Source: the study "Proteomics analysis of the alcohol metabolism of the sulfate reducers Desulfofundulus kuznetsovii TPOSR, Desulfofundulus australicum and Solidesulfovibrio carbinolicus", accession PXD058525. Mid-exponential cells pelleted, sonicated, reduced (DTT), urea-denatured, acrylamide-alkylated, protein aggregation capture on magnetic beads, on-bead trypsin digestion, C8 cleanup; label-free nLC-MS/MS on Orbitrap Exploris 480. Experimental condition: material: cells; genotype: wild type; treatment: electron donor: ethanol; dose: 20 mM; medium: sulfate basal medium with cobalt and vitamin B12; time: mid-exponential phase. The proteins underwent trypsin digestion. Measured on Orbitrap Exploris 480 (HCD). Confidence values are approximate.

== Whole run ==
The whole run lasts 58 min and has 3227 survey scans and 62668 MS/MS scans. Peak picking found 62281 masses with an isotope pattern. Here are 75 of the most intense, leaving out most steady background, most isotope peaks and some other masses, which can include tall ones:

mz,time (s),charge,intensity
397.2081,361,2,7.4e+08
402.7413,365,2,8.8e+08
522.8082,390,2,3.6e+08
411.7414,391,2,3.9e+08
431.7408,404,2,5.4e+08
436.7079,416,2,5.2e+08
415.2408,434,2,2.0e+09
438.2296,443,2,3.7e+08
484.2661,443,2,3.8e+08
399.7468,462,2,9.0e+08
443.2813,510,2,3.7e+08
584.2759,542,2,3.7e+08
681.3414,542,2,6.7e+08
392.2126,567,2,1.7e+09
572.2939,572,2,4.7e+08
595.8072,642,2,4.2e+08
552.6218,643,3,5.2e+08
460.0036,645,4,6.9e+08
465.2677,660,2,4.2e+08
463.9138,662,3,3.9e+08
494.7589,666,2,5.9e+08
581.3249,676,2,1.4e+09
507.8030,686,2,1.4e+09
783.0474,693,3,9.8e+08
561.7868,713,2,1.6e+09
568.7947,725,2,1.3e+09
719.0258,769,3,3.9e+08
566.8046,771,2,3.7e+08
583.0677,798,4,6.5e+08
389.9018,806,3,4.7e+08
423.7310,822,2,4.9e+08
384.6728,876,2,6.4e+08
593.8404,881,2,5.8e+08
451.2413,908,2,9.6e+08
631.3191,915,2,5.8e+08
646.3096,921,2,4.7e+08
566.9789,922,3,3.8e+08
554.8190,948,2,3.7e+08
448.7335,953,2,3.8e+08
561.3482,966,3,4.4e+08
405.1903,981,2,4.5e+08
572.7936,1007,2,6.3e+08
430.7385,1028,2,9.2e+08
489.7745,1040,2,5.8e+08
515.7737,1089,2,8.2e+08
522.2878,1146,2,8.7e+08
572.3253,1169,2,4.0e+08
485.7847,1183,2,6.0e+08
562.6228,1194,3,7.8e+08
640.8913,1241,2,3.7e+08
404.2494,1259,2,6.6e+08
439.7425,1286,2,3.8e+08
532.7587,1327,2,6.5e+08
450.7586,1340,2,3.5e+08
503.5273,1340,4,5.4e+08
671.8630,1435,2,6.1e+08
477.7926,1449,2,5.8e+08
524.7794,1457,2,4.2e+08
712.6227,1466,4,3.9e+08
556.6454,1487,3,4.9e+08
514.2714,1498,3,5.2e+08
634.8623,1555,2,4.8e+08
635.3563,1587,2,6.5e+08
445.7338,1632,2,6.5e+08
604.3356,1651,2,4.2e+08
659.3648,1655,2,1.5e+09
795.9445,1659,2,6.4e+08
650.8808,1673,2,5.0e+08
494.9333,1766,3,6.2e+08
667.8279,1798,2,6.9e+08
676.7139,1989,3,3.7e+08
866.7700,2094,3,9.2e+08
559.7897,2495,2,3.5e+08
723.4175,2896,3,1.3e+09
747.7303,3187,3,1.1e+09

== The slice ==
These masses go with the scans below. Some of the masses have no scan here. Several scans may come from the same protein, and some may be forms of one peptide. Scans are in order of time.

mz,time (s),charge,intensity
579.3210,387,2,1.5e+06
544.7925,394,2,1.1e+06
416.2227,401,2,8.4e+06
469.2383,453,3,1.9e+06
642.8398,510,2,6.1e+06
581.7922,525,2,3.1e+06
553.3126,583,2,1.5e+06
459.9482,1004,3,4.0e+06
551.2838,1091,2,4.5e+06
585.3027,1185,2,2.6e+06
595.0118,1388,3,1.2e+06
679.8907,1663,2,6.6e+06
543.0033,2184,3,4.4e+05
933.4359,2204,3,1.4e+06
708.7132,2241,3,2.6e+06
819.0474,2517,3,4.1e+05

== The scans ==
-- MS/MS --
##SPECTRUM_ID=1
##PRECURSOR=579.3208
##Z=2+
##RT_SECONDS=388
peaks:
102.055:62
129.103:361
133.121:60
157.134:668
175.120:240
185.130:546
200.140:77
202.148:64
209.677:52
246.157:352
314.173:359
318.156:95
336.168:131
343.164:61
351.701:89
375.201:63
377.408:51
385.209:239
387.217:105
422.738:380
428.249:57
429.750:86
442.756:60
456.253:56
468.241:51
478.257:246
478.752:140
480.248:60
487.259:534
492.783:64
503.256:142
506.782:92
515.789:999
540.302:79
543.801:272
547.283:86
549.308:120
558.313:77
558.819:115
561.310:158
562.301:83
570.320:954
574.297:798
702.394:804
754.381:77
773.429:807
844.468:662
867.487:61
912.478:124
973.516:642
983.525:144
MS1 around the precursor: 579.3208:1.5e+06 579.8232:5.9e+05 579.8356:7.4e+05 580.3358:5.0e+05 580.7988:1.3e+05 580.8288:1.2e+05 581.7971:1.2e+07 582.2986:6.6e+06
Best candidate: ALEAAKAQEAR - very high
Matched peaks: imm. E = 102.055; a2 = 157.134; y1 = 175.120; b2 = 185.130; internal AK = 200.140; y2 = 246.157; b3 = 314.173; y6 2+ = 351.701; y3 = 375.201; b4 = 385.209; y7 2+ = 387.217; y8 2+ = 422.738; b5 = 456.253; y9-H2O 2+ = 478.257; y9-NH3 2+ = 478.752; y9 2+ = 487.259; y4 = 503.256; y10 2+ = 543.801; p-H2O 2+ = 570.320; y5 = 574.297; y6 = 702.394; y7 = 773.429; y8 = 844.468; b9 = 912.478; y9 = 973.516; b10 = 983.525

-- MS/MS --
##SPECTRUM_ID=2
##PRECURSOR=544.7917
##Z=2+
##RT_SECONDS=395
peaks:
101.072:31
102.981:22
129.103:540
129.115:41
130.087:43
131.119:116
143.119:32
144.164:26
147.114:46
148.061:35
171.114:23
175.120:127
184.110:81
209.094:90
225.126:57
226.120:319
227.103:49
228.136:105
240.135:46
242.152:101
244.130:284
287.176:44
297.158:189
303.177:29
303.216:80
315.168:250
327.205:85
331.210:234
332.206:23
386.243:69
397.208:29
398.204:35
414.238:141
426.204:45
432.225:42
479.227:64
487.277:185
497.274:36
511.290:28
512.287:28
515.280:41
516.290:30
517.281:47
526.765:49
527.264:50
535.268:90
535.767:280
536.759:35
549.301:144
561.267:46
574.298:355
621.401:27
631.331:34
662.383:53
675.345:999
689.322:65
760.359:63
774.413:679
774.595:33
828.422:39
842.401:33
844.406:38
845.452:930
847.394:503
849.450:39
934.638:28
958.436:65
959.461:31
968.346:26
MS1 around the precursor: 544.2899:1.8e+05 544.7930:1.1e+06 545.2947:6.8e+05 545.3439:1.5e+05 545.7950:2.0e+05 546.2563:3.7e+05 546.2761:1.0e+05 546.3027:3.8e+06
Best candidate: DKAVTGADGVR - very high
Matched peaks: imm. R = 129.115; internal AV-CO = 143.119; internal AV = 171.114; y1 = 175.120; b2-H2O = 226.120; b2-NH3 = 227.103; b2 = 244.130; a3 = 287.176; b3-H2O = 297.158; b3 = 315.168; y3 = 331.210; a4 = 386.243; b4-NH3 = 397.208; b4 = 414.238; y10 2+ = 487.277; b5-H2O = 497.274; b5 = 515.280; y6 = 574.298; y7 = 675.345; y8 = 774.413; y9-NH3 = 828.422; y9 = 845.452

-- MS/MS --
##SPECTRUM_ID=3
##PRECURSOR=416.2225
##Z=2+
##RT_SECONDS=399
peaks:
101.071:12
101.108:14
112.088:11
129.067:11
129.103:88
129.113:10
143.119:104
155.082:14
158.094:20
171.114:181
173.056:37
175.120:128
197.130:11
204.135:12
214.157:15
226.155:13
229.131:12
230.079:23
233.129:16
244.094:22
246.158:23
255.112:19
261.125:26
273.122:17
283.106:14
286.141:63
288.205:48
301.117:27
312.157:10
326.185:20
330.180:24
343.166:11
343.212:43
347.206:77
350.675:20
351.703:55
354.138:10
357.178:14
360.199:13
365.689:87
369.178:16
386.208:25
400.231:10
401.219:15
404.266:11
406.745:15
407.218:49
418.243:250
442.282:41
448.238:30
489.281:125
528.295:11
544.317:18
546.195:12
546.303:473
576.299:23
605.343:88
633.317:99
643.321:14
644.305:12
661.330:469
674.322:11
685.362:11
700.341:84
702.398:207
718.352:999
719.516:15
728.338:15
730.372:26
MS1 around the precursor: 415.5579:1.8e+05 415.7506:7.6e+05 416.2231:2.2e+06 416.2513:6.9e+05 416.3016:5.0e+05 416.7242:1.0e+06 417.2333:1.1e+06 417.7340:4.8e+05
Best candidate: LGDGAATAR - very high
Matched peaks: internal GA-CO = 101.071; imm. R-NH3 = 112.088; internal GA = 129.067; imm. R = 129.113; a2 = 143.119; y1-NH3 = 158.094; b2 = 171.114; internal GD = 173.056; y1 = 175.120; y2-NH3 = 229.131; internal GDG = 230.079; internal DGA = 244.094; y2 = 246.158; b3 = 286.141; internal GDGA = 301.117; y3-NH3 = 330.180; b4 = 343.166; y3 = 347.206; y8-H2O 2+ = 350.675; y4-H2O = 400.231; y4-NH3 = 401.219; p-H2O 2+ = 407.218; y4 = 418.243; y5 = 489.281; y6-H2O = 528.295; y6 = 546.303; y7-H2O = 643.321; y7-NH3 = 644.305; y7 = 661.330; y8-H2O = 700.341; y8 = 718.352
Another precursor seems to contribute: KPYVPAR [z=2] - b2 = 226.155; y3 = 343.212; y4 = 442.282; y5 = 605.343; y6 = 702.398

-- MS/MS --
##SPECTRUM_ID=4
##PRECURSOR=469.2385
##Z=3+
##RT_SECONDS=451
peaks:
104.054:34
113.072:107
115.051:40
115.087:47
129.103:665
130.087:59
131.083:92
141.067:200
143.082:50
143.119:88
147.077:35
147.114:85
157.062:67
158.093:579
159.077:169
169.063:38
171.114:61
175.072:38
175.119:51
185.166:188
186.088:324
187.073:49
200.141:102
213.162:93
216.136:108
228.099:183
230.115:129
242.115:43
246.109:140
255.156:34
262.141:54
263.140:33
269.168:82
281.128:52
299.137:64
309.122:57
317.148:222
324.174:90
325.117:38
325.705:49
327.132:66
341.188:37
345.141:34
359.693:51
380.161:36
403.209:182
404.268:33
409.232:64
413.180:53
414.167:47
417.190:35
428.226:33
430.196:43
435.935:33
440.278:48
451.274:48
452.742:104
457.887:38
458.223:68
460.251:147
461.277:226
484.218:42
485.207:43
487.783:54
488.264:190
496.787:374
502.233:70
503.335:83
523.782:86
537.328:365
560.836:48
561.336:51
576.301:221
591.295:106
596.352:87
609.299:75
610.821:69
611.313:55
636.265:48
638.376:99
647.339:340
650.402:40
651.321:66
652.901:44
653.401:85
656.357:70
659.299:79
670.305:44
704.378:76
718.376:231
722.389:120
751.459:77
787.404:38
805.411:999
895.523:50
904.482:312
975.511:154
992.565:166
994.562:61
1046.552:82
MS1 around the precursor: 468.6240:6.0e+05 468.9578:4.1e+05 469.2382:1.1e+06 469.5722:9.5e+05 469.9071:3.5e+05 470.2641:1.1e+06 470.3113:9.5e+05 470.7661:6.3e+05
Best candidate: NASSAAVSAADAKDK - very high
Matched peaks: internal AA-CO = 115.087; y1-H2O = 129.103; y1-NH3 = 130.087; internal AS-CO = 131.083; internal AS-H2O = 141.067; internal AA = 143.082; internal AV-CO = 143.119; internal SS-CO = 147.077; y1 = 147.114; internal SS-H2O = 157.062; a2 = 158.093; internal AS = 159.077; b2-NH3 = 169.063; internal AV = 171.114; internal SS = 175.072; b2 = 186.088; internal AD = 187.073; internal AK = 200.141; internal ASS-H2O = 228.099; internal SAA = 230.115; internal ASS = 246.109; y2 = 262.141; internal ASSA = 317.148; y6 2+ = 324.174; internal SAAD = 345.141; y7 2+ = 359.693; y8 2+ = 403.209; b5-H2O = 413.180; b5-NH3 = 414.167; internal DAKD = 430.196; y9 2+ = 452.742; y4 = 461.277; b6-H2O = 484.218; b6-NH3 = 485.207; y10 2+ = 488.264; b6 = 502.233; y11 2+ = 523.782; y5 = 576.301; y13 2+ = 610.821; y6 = 647.339; y7 = 718.376; y8-H2O = 787.404; y8 = 805.411; y9 = 904.482; y10 = 975.511; y11 = 1046.552

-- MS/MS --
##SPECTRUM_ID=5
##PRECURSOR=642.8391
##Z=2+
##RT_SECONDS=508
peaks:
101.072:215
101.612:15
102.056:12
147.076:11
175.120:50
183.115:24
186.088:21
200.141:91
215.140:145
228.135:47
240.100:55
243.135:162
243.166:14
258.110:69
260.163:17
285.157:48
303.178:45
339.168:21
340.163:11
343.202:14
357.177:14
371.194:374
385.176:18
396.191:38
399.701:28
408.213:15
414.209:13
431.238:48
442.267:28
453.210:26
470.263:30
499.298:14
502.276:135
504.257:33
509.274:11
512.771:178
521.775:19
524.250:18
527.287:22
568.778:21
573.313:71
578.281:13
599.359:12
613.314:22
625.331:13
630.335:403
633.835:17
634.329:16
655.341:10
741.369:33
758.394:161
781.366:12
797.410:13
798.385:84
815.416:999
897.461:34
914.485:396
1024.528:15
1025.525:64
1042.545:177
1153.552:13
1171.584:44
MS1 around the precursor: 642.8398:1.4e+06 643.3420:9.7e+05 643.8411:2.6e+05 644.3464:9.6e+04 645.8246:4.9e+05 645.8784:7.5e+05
Best candidate: IEQVGQGAAQQR - very high
Matched peaks: imm. Q = 101.072; imm. E = 102.056; y1 = 175.120; internal GQ = 186.088; internal QV-CO = 200.141; a2 = 215.140; internal QV = 228.135; internal EQ-H2O = 240.100; b2 = 243.135; internal EQ = 258.110; internal QVG = 285.157; y2 = 303.178; internal EQV-H2O = 339.168; a3 = 343.202; internal EQV = 357.177; b3 = 371.194; y8-NH3 2+ = 399.701; y8 2+ = 408.213; y3-NH3 = 414.209; y3 = 431.238; a4 = 442.267; b4 = 470.263; y4 = 502.276; b5-H2O = 509.274; y10 2+ = 521.775; b5 = 527.287; y5 = 573.313; y6-NH3 = 613.314; y6 = 630.335; p-H2O 2+ = 633.835; p-NH3 2+ = 634.329; b6 = 655.341; y7-NH3 = 741.369; y7 = 758.394; y8-NH3 = 798.385; y8 = 815.416; y9-NH3 = 897.461; y9 = 914.485; y10-NH3 = 1025.525; y10 = 1042.545; y11 = 1171.584

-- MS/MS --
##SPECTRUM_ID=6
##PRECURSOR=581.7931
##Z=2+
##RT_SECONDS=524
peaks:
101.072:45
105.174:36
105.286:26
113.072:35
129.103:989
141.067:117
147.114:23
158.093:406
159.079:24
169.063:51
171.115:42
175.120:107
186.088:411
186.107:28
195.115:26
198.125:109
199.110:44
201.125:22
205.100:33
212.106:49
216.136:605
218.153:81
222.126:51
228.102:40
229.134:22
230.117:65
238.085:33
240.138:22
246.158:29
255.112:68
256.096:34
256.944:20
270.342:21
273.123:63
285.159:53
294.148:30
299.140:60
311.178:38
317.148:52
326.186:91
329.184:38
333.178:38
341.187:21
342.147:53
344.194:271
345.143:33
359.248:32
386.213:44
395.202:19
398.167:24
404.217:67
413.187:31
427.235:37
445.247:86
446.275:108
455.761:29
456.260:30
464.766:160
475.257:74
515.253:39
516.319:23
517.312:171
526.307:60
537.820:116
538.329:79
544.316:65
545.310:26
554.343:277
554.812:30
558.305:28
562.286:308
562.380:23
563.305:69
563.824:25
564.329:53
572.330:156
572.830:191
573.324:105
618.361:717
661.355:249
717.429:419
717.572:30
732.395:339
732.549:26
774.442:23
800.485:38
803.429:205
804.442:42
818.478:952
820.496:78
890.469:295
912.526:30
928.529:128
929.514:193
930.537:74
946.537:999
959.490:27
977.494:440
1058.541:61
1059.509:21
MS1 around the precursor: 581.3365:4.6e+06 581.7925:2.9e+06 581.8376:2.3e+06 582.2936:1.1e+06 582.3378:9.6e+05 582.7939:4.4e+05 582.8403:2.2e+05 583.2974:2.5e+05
Against scan 4, the neutral mass is about 243.12 Da lighter. Shared peaks include scan 4's b2 and y1. Shifted by that mass: scan 4's y4 to 218.153 (y2 here), y5 to 333.178 (y3 here), y6 to 404.217 (y4 here), y7 to 475.257 (y5 here), y8 to 562.286 (y6 here).
Best candidate: NASSAAVSAADAK - very high
Matched peaks: y1-H2O = 129.103; y1 = 147.114; a2 = 158.093; b2-NH3 = 169.063; b2 = 186.088; y2-NH3 = 201.125; internal SAA-H2O = 212.106; y2 = 218.153; internal SAA = 230.117; b3-H2O = 255.112; b3-NH3 = 256.096; b3 = 273.123; internal ASSA = 317.148; internal SAAV = 329.184; y3 = 333.178; b4-H2O = 342.147; internal SAAD = 345.143; y4-H2O = 386.213; y4 = 404.217; b5-H2O = 413.187; y5 = 475.257; y6 = 562.286; y7 = 661.355; y8 = 732.395; y9 = 803.429; y10 = 890.469; y11-H2O = 959.490; y11 = 977.494
Another precursor seems to contribute: SKQTVTASLAR [z=2] - y1 = 175.120; b2 = 216.136; y2 = 246.158; b3 = 344.194; b4 = 445.247; y4 = 446.275; y5 = 517.312; b5 = 544.316; y6 = 618.361; y7 = 717.429; y8 = 818.478; y9 = 946.537

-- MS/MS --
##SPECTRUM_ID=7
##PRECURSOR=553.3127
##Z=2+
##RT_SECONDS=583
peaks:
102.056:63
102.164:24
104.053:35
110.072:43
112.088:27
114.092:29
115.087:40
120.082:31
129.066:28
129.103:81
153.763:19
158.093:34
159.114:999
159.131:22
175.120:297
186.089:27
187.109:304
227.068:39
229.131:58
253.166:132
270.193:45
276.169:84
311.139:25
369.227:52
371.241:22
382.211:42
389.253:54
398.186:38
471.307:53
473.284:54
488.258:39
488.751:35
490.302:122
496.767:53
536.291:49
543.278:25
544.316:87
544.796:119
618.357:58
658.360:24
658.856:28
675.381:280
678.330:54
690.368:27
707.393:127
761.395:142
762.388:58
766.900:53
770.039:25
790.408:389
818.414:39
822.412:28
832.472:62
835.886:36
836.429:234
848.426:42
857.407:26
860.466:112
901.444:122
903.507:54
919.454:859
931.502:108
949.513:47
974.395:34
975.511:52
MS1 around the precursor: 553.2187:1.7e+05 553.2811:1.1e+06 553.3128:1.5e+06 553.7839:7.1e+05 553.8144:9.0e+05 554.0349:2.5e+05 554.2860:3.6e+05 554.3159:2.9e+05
Best candidate: LREYAGAVAR - very high
Matched peaks: imm. E = 102.056; imm. R-NH3 = 112.088; y1-NH3 = 158.093; y1 = 175.120; y2-NH3 = 229.131; b2-NH3 = 253.166; b2 = 270.193; a3 = 371.241; b3-NH3 = 382.211; y5 = 473.284; y9-NH3 2+ = 488.258; y9 2+ = 496.767; y6 = 544.316; p-NH3 2+ = 544.796; y7 = 707.393; b7 = 761.395; y8-H2O = 818.414; a8 = 832.472; y8 = 836.429; b8 = 860.466; a9 = 903.507; b9 = 931.502; y9-NH3 = 975.511
Another precursor seems to contribute: SVEDGQTITR [z=2] - b2 = 187.109; y2 = 276.169; y3 = 389.253; y4 = 490.302; y5 = 618.357; y6 = 675.381; y7 = 790.408; y8 = 919.454

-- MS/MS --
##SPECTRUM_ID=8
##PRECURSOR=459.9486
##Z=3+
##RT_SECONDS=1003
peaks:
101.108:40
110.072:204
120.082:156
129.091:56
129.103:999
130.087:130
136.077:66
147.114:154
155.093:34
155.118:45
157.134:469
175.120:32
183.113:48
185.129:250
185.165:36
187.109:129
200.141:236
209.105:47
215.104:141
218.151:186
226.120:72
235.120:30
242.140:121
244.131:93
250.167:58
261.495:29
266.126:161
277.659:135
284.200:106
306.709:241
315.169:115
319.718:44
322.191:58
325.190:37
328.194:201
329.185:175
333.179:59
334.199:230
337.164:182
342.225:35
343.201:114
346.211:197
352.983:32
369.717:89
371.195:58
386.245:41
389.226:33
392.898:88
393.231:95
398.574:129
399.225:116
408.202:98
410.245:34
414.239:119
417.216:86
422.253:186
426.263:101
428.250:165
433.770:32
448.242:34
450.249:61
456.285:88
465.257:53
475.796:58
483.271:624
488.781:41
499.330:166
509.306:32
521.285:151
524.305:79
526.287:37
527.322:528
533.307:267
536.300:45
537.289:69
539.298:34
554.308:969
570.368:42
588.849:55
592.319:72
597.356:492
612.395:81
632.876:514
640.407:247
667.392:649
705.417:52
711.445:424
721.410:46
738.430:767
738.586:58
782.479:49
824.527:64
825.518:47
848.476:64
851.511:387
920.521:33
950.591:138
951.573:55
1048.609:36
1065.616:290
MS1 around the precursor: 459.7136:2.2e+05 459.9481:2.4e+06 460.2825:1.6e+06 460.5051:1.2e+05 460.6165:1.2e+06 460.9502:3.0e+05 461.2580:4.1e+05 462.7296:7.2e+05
Best candidate: IAKDVLALAHQAK - very high
Matched peaks: imm. K = 101.108; imm. H = 110.072; y1-H2O = 129.103; y1-NH3 = 130.087; y1 = 147.114; a2 = 157.134; b2 = 185.129; internal DV-CO = 187.109; y2-H2O = 200.141; internal AH = 209.105; internal DV = 215.104; y2 = 218.151; y4 2+ = 242.140; internal KD = 244.131; internal HQ = 266.126; y5 2+ = 277.659; internal VLA = 284.200; internal AKD = 315.169; internal LAH = 322.191; y3-NH3 = 329.185; y6 2+ = 334.199; internal AHQ = 337.164; internal KDV = 343.201; y3 = 346.211; y7 2+ = 369.717; y11 3+ = 398.574; internal DVLA = 399.225; internal AHQA = 408.202; b4-H2O = 410.245; internal AKDV = 414.239; y12 3+ = 422.253; y8 2+ = 426.263; b4 = 428.250; internal LAHQ = 450.249; internal KDVL = 456.285; y4-H2O = 465.257; y9 2+ = 475.796; y4 = 483.271; a5 = 499.330; b5-H2O = 509.306; y10-H2O 2+ = 524.305; b5 = 527.322; y10 2+ = 533.307; y5-NH3 = 537.289; y5 = 554.308; y11-NH3 2+ = 588.849; y11 2+ = 597.356; y12 2+ = 632.876; b6 = 640.407; y6 = 667.392; b7 = 711.445; y7-NH3 = 721.410; y7 = 738.430; b8 = 824.527; y8 = 851.511; y9 = 950.591; y10 = 1065.616

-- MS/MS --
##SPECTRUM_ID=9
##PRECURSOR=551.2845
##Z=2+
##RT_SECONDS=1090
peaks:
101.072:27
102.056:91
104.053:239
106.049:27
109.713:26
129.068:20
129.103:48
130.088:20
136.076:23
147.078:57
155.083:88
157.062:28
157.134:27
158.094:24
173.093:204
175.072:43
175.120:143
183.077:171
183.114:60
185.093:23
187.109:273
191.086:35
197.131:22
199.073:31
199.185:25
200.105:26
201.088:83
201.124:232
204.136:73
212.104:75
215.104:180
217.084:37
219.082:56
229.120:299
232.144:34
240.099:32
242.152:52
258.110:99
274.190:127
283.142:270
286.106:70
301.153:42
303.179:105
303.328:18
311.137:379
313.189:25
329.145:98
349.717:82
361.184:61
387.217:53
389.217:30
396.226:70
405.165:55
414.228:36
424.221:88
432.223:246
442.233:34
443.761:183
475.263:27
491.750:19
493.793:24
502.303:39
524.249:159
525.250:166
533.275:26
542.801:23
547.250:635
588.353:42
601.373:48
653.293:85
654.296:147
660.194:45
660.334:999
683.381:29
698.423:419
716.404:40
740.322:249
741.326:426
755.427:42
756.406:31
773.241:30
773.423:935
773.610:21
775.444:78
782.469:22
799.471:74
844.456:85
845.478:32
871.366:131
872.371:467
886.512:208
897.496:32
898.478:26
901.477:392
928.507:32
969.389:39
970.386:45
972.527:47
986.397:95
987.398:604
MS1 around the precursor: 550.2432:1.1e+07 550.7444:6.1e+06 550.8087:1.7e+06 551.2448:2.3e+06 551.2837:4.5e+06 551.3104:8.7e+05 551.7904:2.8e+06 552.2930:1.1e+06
Best candidate: EAGALLDEAGR - very high
Matched peaks: internal AG-CO = 101.072; a1 = 102.056; internal AG = 129.068; y1-NH3 = 158.094; a2 = 173.093; y1 = 175.120; b2-H2O = 183.077; internal AGA = 200.105; b2 = 201.088; y2 = 232.144; b3-H2O = 240.099; internal GAL = 242.152; b3 = 258.110; a4 = 301.153; y3 = 303.179; b4-H2O = 311.137; internal AGAL = 313.189; b4 = 329.145; y7 2+ = 387.217; b5-H2O = 424.221; y4 = 432.223; b5 = 442.233; y5 = 547.250; y6 = 660.334; y7 = 773.423; y8 = 844.456; y9 = 901.477; y10 = 972.527
Another precursor seems to contribute: IDMSEYGER [z=2] - b2 = 229.120; y3 = 361.184; y4 = 524.249; y5 = 653.293; y6 = 740.322; y7 = 871.366; y8 = 986.397

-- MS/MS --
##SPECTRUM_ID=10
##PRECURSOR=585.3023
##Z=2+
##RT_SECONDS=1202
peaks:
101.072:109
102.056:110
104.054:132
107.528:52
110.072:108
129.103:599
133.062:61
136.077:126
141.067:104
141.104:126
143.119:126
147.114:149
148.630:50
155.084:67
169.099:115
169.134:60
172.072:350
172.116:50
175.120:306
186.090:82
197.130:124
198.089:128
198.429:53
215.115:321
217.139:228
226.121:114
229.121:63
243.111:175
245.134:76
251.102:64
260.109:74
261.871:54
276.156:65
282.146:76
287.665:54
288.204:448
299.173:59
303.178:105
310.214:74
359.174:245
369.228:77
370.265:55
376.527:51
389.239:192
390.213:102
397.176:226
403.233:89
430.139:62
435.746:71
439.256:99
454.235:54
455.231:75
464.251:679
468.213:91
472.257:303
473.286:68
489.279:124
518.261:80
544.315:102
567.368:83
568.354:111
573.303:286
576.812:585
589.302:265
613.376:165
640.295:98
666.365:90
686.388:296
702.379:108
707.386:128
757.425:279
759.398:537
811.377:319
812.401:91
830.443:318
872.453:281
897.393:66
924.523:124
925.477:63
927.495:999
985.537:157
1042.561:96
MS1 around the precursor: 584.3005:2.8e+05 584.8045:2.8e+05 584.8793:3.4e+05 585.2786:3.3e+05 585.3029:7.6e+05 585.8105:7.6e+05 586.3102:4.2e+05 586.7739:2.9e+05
Best candidate: GGGAPAGLADDIR - very high
Matched peaks: b3 = 172.072; y1 = 175.120; a4 = 215.115; internal GAP = 226.121; b4 = 243.111; y2 = 288.204; y3 = 403.233; y9 2+ = 464.251; y4 = 518.261; y5 = 589.302; y6 = 702.379; y7 = 759.398; y8 = 830.443; y9 = 927.495
Another precursor seems to contribute: QGLDALTPAER [z=2] - b2 = 186.090; b3 = 299.173; y4 = 472.257; y5 = 573.303; y6 = 686.388; y7 = 757.425; y8 = 872.453; y9 = 985.537; y10 = 1042.561

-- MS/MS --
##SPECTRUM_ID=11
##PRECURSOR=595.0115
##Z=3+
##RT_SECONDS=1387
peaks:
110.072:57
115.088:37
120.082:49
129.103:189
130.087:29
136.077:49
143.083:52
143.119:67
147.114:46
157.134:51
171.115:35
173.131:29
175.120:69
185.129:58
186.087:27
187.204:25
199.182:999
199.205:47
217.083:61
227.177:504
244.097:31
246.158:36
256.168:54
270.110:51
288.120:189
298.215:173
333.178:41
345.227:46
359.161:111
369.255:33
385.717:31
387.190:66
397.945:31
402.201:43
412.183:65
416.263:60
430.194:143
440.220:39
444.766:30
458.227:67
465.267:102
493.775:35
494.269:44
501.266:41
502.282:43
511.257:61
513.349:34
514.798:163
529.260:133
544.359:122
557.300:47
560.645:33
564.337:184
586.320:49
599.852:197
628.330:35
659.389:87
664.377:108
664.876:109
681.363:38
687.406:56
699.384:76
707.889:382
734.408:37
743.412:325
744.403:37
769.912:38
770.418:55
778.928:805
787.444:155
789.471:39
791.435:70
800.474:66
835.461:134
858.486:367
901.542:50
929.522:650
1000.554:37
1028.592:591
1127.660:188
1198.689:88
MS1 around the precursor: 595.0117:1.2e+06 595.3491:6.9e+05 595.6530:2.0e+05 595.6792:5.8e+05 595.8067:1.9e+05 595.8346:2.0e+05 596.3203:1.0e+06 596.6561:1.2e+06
Best candidate: LLAASEAVVAAQDKAVAR - very high
Matched peaks: internal AA-CO = 115.088; internal AA = 143.083; internal AV-CO = 143.119; internal LA-CO = 157.134; internal AV = 171.115; y1 = 175.120; internal LA = 185.129; a2 = 199.182; internal SE = 217.083; b2 = 227.177; y2 = 246.158; internal LAA = 256.168; internal ASE-H2O = 270.110; internal ASE = 288.120; b3 = 298.215; y3 = 345.227; internal AASE = 359.161; b4 = 369.255; y7-NH3 2+ = 385.717; internal SEAV = 387.190; y4 = 416.263; y9 2+ = 465.267; y10 2+ = 514.798; y5 = 544.359; y11 2+ = 564.337; y12 2+ = 599.852; y6 = 659.389; y13 2+ = 664.377; y13 2+ iso1 = 664.876; y14-NH3 2+ = 699.384; y14 2+ = 707.889; y15-H2O 2+ = 734.408; y15 2+ = 743.412; y16-H2O 2+ = 769.912; y7-NH3 = 770.418; y16 2+ = 778.928; y7 = 787.444; y17 2+ = 835.461; y8 = 858.486; y9 = 929.522; y10 = 1028.592; y11 = 1127.660; y12 = 1198.689

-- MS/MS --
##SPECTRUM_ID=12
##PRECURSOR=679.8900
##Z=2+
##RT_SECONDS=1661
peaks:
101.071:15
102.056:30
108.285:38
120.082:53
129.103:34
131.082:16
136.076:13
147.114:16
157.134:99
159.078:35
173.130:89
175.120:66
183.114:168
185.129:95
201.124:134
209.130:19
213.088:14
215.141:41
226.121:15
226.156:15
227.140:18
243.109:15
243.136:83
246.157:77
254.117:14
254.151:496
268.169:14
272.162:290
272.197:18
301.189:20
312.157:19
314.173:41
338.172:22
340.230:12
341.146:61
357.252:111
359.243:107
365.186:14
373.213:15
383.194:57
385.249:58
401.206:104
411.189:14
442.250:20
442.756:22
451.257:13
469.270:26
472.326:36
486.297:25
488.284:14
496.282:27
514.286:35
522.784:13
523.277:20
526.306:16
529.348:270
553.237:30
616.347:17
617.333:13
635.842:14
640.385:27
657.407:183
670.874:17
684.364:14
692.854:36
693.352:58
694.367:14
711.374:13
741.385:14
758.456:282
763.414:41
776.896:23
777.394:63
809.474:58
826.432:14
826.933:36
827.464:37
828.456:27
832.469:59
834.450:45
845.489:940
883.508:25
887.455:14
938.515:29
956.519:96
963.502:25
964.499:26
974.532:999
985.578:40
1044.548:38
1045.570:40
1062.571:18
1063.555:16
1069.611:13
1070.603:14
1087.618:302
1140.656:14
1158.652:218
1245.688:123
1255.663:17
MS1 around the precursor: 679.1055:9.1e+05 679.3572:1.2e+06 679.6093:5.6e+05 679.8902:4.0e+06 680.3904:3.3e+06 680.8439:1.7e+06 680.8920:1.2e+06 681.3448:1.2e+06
Best candidate: LSALESTQGLLAR - very high
Matched peaks: imm. Q = 101.071; imm. E = 102.056; internal SA-CO = 131.082; internal AL-CO = 157.134; internal SA = 159.078; a2 = 173.130; y1 = 175.120; b2-H2O = 183.114; internal AL = 185.129; b2 = 201.124; internal LE-CO = 215.141; internal LE = 243.136; y2 = 246.157; b3-H2O = 254.151; b3 = 272.162; internal ALE = 314.173; a4 = 357.252; y3 = 359.243; b4 = 385.249; internal SALE = 401.206; y4 = 472.326; a5 = 486.297; b5-H2O = 496.282; b5 = 514.286; y5 = 529.348; y6-NH3 = 640.385; y6 = 657.407; b7-H2O = 684.364; y7 = 758.456; y8-NH3 = 828.456; y8 = 845.489; b9 = 887.455; y9-H2O = 956.519; y9 = 974.532; y10-H2O = 1069.611; y10 = 1087.618; y11 = 1158.652; y12 = 1245.688
Another precursor seems to contribute: KRGYLVDPDPQDPAVVEAFQNGAVK [z=4] - y1 = 147.114; y5 = 488.284; y6 = 616.347; y7 = 763.414; b7 = 832.469; y8 = 834.450; b9 = 1044.548; y10 = 1062.571

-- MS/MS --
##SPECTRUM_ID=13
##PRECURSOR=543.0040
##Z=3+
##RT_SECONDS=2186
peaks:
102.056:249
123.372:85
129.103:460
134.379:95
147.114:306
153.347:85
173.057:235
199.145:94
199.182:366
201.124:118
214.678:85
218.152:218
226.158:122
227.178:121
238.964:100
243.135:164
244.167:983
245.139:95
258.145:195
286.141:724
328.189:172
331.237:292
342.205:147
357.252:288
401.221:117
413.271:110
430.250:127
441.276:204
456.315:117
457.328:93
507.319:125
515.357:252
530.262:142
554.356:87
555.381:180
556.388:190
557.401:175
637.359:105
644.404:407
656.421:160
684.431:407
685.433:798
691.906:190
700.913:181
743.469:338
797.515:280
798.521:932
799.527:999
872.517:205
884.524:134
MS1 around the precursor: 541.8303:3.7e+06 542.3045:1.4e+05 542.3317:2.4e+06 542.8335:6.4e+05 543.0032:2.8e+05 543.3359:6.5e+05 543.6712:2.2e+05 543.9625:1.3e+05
Best candidate: LIKPFGVEVEAILAK - very high
Matched peaks: imm. E = 102.056; y1-H2O = 129.103; y1 = 147.114; a2 = 199.182; y2-NH3 = 201.124; y2 = 218.152; b2 = 227.178; internal GVE = 286.141; internal VEV = 328.189; y3 = 331.237; internal PFGV = 401.221; internal KPFG = 430.250; y5 = 515.357; internal PFGVE = 530.262; y6 = 644.404; b6 = 656.421; y13-H2O 2+ = 691.906; y13 2+ = 700.913; y7 = 743.469; y8 = 872.517; b8 = 884.524

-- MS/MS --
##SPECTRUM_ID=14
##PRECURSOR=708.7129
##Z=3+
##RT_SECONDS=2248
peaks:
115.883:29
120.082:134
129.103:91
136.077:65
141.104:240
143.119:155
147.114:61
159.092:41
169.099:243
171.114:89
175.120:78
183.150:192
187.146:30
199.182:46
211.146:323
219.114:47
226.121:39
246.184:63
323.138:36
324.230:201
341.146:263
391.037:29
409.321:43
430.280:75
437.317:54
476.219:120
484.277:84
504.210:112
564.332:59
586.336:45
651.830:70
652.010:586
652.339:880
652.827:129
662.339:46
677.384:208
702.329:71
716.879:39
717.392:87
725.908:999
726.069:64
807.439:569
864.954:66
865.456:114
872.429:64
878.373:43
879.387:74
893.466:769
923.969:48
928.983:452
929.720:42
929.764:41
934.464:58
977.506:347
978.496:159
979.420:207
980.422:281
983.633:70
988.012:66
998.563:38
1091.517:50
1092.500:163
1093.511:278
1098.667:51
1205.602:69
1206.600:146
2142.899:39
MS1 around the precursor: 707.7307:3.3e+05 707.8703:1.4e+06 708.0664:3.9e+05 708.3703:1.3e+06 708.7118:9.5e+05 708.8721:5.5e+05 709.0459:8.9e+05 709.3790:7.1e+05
Best candidate: AVPAGDYPPELAELRDALAR - very high
Matched peaks: imm. Y = 136.077; a2 = 143.119; b2 = 171.114; y1 = 175.120; internal PAG = 226.121; internal PAGD = 341.146; y4 = 430.280; internal PAGDY = 504.210; y10 2+ = 564.332; y18 3+ = 652.010; y18 3+ iso1 = 652.339; y12 2+ = 677.384; y13-NH3 2+ = 717.392; y13 2+ = 725.908; y14 2+ = 807.439; y15 2+ = 864.954; y15 2+ iso1 = 865.456; y16 2+ = 893.466; y17 2+ = 928.983; y18 2+ = 977.506

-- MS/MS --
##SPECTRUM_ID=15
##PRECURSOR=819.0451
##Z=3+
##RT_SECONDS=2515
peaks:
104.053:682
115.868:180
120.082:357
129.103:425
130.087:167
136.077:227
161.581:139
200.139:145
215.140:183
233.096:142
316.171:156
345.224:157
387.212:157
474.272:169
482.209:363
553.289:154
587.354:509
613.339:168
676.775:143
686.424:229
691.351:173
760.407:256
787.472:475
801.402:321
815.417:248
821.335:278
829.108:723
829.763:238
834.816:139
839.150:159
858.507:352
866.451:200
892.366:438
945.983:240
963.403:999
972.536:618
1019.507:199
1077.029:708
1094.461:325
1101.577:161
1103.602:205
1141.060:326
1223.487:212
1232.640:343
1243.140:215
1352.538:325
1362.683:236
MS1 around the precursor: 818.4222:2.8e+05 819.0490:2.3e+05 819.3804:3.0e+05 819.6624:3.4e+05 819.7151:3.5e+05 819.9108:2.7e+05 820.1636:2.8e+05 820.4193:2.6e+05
Best candidate: DRMMDTAAAMEEMNATVLEVAR - very high
Matched peaks: imm. M = 104.053; y3 = 345.224; y4 = 474.272; b9 2+ = 482.209; y5 = 587.354; b12 2+ = 676.775; y6 = 686.424; y7 = 787.472; b7 = 821.335; b15 2+ = 834.816; y8 = 858.507; b8 = 892.366; b9 = 963.403; y9 = 972.536; b10 = 1094.461; y10 = 1103.602; b11 = 1223.487; y11 = 1232.640; b12 = 1352.538

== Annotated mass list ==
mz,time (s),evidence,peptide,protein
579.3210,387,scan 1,ALEAAKAQEAR,Chemotaxis protein (A0A4P6HLV4)
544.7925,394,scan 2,DKAVTGADGVR,Chemotaxis protein (A0A4P6HLV4)
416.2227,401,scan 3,LGDGAATAR,Chemotaxis protein (A0A4P6HLV4)
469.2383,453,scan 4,NASSAAVSAADAKDK,Chemotaxis protein (A0A4P6HLV4)
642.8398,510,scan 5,IEQVGQGAAQQR,Chemotaxis protein (A0A4P6HLV4)
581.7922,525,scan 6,NASSAAVSAADAK,Chemotaxis protein (A0A4P6HLV4)
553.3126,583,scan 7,LREYAGAVAR,Chemotaxis protein (A0A4P6HLV4)
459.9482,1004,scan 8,IAKDVLALAHQAK,Chemotaxis protein (A0A4P6HLV4)
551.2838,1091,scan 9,EAGALLDEAGR,Chemotaxis protein (A0A4P6HLV4)
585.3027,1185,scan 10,GGGAPAGLADDIR,Chemotaxis protein (A0A4P6HLV4)
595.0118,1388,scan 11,LLAASEAVVAAQDKAVAR,Chemotaxis protein (A0A4P6HLV4)
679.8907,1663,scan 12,LSALESTQGLLAR,Chemotaxis protein (A0A4P6HLV4)
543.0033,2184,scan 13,LIKPFGVEVEAILAK,Chemotaxis protein (A0A4P6HLV4)
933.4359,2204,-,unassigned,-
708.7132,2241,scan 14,AVPAGDYPPELAELRDALAR,Chemotaxis protein (A0A4P6HLV4)
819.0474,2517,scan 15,DRMMDTAAAMEEMNATVLEVAR,Chemotaxis protein (A0A4P6HLV4)

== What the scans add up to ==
- Scans 1, 2, 3, 4, 5, 6, 7, 8, 9, 10, 11, 12, 13, 14 and 15: 15 peptides of Chemotaxis protein (C3Y92_13255, A0A4P6HLV4, Solidesulfovibrio carbinolicus). These scans cover residues 52-77, 80-92, 110-135, 144-161, 206-215, 220-239, 268-278, 286-294 and 311-368 of its 793 residues.